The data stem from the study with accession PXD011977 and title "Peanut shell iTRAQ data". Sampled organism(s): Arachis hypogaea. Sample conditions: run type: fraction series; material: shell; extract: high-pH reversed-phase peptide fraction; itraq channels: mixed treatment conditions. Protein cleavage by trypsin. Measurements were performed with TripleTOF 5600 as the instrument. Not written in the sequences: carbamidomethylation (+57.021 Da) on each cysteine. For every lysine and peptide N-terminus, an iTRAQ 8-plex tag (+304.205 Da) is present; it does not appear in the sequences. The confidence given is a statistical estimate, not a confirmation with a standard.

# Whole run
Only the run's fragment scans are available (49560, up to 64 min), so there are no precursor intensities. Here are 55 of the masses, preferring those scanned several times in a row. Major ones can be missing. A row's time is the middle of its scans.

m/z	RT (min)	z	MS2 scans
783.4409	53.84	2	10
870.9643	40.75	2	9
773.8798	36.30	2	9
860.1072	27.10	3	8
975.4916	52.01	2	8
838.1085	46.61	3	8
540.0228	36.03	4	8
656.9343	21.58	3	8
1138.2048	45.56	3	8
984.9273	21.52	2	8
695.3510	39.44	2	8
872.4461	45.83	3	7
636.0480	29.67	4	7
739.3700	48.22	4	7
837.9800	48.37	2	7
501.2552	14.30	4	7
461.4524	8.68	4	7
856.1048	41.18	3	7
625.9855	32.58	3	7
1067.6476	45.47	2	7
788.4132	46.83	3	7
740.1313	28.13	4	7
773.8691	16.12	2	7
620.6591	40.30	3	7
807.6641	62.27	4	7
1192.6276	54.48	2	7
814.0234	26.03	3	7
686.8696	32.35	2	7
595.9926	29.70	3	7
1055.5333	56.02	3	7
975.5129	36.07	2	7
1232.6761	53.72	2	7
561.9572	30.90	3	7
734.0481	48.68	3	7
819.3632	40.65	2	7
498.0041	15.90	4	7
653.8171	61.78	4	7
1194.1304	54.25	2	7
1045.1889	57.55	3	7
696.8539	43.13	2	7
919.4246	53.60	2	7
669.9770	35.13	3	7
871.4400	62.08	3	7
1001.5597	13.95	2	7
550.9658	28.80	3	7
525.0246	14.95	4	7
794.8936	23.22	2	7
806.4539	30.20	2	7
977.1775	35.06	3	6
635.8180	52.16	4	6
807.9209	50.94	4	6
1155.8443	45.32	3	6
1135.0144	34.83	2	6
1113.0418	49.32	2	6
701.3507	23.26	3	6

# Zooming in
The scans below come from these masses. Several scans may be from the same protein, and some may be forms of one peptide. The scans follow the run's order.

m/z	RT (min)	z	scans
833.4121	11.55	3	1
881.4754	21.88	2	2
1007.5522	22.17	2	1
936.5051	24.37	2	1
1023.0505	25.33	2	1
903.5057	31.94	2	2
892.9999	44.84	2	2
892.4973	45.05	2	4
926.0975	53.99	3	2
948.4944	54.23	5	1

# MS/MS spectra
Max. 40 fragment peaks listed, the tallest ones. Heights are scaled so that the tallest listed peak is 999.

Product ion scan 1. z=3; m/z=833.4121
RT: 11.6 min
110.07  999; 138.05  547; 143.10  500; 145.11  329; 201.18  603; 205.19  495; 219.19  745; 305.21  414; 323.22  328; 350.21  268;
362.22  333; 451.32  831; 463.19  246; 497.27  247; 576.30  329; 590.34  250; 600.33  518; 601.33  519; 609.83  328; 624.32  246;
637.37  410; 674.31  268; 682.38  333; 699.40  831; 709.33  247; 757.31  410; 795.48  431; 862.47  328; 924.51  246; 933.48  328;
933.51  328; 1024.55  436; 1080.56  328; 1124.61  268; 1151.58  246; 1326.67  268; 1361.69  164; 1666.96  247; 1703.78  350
First choice: GTHVYAFAEHGNDLGSSK 99%
Identified fragments:
451.32 y1
682.38 y4
795.48 y5
1024.55 y7
609.83 y9 2+
674.31 y10 2+
362.22 b1
600.33 b3
699.40 b4
350.21 b4 2+
862.47 b5
933.51 b6
1080.56 b7
1151.58 b8
576.30 b8 2+
709.33 b10 2+
1703.78 b13
601.33 y9-NH3 2+
110.07 imm. H
305.21 cleaved tag

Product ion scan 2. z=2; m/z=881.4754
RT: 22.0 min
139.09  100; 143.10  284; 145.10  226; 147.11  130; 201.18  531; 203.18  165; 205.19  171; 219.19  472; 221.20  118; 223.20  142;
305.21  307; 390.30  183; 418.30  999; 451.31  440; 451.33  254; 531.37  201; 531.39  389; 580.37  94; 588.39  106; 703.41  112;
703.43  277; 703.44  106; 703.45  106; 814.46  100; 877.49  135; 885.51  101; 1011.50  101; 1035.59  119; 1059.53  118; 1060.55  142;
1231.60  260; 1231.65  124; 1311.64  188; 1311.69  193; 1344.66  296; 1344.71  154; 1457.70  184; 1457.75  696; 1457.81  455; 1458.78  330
First choice: LLGDSSASFEK 99%
Identified fragments:
451.31 y1
580.37 y2
814.46 y4
885.51 y5
1059.53 y7
1231.60 y9
1344.71 y10
418.30 b1
531.39 b2
588.39 b3
703.43 b4
877.49 b6
1035.59 b8
1311.69 b10
390.30 a1
305.21 cleaved tag

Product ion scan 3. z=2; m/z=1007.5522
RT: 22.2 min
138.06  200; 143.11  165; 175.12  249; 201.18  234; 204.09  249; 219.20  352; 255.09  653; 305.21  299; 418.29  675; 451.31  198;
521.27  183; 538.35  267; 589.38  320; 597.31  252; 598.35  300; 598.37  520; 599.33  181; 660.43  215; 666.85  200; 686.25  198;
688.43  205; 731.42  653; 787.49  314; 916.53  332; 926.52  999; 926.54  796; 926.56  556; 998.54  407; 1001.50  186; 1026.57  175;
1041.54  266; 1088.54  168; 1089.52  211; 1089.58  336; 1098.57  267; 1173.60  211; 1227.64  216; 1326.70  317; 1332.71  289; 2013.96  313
First choice: LGNVVEGN(+0.98)TQVPVVQR 98%
Identified fragments:
175.12 y1
598.37 y5
926.54 y8
1041.54 y9
521.27 y9 2+
1098.57 y10
1227.64 y11
1326.70 y12
418.29 b1
589.38 b3
688.43 b4
787.49 b5
916.53 b6
660.43 a4
998.54 prec-H2O 2+
305.21 cleaved tag

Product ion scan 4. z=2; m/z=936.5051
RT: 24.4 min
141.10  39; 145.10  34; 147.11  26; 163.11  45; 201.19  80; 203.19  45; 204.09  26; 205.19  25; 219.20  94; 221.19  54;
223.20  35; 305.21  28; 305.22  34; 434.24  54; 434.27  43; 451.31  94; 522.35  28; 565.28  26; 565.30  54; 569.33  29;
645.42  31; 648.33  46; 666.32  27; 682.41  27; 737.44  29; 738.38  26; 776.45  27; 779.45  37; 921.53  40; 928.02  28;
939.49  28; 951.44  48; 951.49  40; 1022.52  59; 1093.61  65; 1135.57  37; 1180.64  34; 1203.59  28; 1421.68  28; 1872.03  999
First choice: EMTLGDALSQAK 99%
Identified fragments:
451.31 y1
522.35 y2
737.44 y4
921.53 y6
1093.61 y8
434.24 b1
565.30 b2
666.32 b3
779.45 b4
951.49 b6
1022.52 b7
1135.57 b8
1421.68 b11
434.27 y1-NH3
648.33 b3-H2O
928.02 prec-NH3 2+
1872.03 prec
305.21 cleaved tag

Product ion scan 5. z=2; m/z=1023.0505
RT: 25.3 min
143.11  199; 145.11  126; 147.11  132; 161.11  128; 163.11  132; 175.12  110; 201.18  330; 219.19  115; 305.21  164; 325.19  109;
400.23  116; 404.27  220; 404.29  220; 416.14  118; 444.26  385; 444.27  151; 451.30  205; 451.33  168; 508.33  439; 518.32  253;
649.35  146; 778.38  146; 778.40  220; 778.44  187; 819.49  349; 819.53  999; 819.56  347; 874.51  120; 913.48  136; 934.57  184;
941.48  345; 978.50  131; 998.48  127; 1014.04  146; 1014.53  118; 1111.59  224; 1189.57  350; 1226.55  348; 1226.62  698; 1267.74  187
First choice: VNMEYGLDPTIGK 99%
Identified fragments:
451.33 y1
508.33 y2
819.53 y5
934.57 y6
1267.74 y9
404.27 b1
518.32 b2
649.35 b3
778.40 b4
941.48 b5
998.48 b6
1111.59 b7
1226.62 b8
913.48 a5
1014.04 prec-H2O 2+
1014.53 prec-NH3 2+
305.21 cleaved tag

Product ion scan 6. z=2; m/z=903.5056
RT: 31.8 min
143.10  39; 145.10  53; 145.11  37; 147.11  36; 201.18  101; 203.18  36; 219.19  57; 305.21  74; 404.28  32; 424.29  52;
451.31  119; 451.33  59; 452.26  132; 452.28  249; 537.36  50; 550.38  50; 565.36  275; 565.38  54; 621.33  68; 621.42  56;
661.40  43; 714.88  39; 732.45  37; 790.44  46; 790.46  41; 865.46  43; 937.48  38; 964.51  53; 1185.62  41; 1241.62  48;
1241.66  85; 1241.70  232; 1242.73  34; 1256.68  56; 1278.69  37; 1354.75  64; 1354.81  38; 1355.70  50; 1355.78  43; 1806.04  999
First choice: FLPYTMQAVK 99%
Identified fragments:
451.33 y1
550.38 y2
621.42 y3
1241.70 y8
621.33 y8 2+
1354.75 y9
452.28 b1
565.36 b2
1185.62 b7
1256.68 b8
1355.70 b9
732.45 y4-NH3
964.51 y6-NH3
424.29 a1
537.36 a2
1806.04 prec
305.21 cleaved tag

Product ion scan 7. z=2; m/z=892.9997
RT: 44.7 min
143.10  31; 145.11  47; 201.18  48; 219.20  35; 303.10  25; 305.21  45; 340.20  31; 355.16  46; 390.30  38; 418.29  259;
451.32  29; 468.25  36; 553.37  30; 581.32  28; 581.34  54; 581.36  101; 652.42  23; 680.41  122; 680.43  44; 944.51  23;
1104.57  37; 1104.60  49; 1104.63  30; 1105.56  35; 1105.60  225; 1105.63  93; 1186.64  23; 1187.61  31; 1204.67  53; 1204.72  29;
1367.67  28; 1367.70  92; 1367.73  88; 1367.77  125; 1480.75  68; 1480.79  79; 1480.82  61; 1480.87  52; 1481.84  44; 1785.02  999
First choice: LYVPQ(+0.98)ELISVYR 65%
Identified fragments:
1105.60 y9
1204.67 y10
1367.73 y11
418.29 b1
581.36 b2
680.43 b3
1186.64 y10-H2O
390.30 a1
553.37 a2
652.42 a3
1785.02 prec
305.21 cleaved tag

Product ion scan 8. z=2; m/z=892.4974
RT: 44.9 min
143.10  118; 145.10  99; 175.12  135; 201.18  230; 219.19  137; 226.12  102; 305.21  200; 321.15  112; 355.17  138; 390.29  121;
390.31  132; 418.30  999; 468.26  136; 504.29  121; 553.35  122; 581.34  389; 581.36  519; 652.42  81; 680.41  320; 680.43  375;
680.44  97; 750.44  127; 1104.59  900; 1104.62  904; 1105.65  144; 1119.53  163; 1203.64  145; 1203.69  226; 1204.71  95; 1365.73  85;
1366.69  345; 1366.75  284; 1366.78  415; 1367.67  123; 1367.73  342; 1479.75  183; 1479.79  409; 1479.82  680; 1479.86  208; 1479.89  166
First choice: LYVPQELISVYR 99%
Identified fragments:
175.12 y1
750.44 y6
504.29 y8 2+
1104.62 y9
1203.69 y10
1366.75 y11
418.30 b1
581.36 b2
680.43 b3
321.15 y2-NH3
390.31 a1
553.35 a2
652.42 a3
355.17 int. PQE
581.34 int. PQELI
305.21 cleaved tag
1204.71 y10 iso1
1367.73 y11 iso1

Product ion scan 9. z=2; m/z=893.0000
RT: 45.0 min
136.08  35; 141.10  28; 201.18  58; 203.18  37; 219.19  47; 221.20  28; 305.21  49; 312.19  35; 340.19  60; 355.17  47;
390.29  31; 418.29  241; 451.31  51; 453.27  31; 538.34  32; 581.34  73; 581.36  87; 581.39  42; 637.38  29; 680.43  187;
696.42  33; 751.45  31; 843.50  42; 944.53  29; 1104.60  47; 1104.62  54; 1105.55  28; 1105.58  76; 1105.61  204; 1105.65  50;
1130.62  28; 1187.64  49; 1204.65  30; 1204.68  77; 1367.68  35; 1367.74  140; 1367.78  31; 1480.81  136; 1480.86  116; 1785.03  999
First choice: LYVPQ(+0.98)ELISVYR 45%
Identified fragments:
637.38 y5
1105.58 y9
1204.65 y10
1367.74 y11
418.29 b1
581.36 b2
680.43 b3
1187.64 y10-NH3
1130.62 b7-H2O
390.29 a1
1785.03 prec
136.08 imm. Y
305.21 cleaved tag

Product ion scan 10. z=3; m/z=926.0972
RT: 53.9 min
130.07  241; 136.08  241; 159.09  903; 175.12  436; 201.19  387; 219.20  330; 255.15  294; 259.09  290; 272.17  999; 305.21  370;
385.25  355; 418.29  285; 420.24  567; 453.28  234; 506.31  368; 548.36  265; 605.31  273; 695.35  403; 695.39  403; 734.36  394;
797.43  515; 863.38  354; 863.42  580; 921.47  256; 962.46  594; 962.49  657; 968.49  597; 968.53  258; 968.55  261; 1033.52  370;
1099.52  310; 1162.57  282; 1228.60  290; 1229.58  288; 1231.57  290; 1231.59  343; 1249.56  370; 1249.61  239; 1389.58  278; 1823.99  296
First choice: DGQEEVAESWLEMGNPWEIPR 99%
Identified fragments:
175.12 y1
272.17 y2
385.25 y3
797.43 y6
968.49 y8
1099.52 y9
1228.60 y10
420.24 b1
605.31 b3
734.36 b4
863.42 b5
962.49 b6
1033.52 b7
1162.57 b8
1249.56 b9
255.15 y2-NH3
1231.57 b9-H2O
259.09 int. EE
159.09 imm. W
305.21 cleaved tag

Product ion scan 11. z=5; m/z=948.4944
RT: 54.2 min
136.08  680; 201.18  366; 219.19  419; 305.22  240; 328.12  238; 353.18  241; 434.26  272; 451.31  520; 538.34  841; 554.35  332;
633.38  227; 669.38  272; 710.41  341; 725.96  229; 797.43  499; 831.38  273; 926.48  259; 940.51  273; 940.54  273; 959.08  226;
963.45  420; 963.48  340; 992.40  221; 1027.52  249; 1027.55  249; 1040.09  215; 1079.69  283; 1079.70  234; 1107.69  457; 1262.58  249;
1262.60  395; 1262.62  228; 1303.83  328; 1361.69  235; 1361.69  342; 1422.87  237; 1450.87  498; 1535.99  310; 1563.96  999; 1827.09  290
First choice: RVPILSHPVFLPPSAYIDSPDDFADSPFILVTESGN(+0.98)SK as its M+1 isotope 90%
Identified fragments:
451.31 y1
538.34 y2
710.41 y4
797.43 y5
926.48 y6
1027.52 y7
1107.69 b7
554.35 b7 2+
1303.83 b9
1450.87 b10
725.96 b10 2+
1563.96 b11
1040.09 b16 2+
1827.09 b14-H2O
1079.69 a7
1422.87 a10
328.12 int. PDD
353.18 int. PPSA
136.08 imm. Y

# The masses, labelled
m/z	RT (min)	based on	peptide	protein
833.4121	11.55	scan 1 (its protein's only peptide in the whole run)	GTHVYAFAEHGNDLGSSK	Uncharacterized protein (A0A444Y8H9) (rests on one peptide)
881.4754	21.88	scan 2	LLGDSSASFEK	fumarate hydratase (A0A445ARD2)
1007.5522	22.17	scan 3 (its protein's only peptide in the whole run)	LGNVVEGN(+0.98)TQVPVVQR	Uncharacterized protein (A0A444Y8H9) (rests on one peptide)
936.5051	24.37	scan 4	EMTLGDALSQAK	SEC7 domain-containing protein (A0A444ZAW5)
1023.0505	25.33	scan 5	VNMEYGLDPTIGK	fumarate hydratase (A0A445ARD2)
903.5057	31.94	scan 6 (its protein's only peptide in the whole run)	FLPYTMQAVK	Inosine-5'-monophosphate dehydrogenase (A0A445EAD2) (rests on one peptide)
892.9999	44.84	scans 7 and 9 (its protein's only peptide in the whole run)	LYVPQ(+0.98)ELISVYR (uncertain)	pyridoxal kinase (A0A445CRE7), if the peptide is right (rests on one peptide)
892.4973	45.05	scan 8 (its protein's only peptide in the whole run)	LYVPQELISVYR	pyridoxal kinase (A0A445CRE7) (rests on one peptide)
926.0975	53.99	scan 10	DGQEEVAESWLEMGNPWEIPR	Alpha-1,4 glucan phosphorylase (A0A445DNP8)
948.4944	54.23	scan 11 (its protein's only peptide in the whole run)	RVPILSHPVFLPPSAYIDSPDDFADSPFILVTESGN(+0.98)SK as its M+1 isotope	Inosine-5'-monophosphate dehydrogenase (A0A445EAD2) (rests on one peptide)

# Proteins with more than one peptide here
- Scans 1 and 3: 2 peptides of Uncharacterized protein (Ahy_B08g094224, A0A444Y8H9). These scans cover residues 801-816 and 1174-1191 of its 1308 residues.
- Scans 2 and 5: 2 peptides of fumarate hydratase (Ahy_B01g053249, A0A445ARD2). These scans cover residues 93-105 and 408-418 of its 497 residues.
- Scans 6 and 11: 2 peptides of Inosine-5'-monophosphate dehydrogenase (Ahy_A02g006598, A0A445EAD2). These scans cover residues 105-142 and 445-454 of its 600 residues.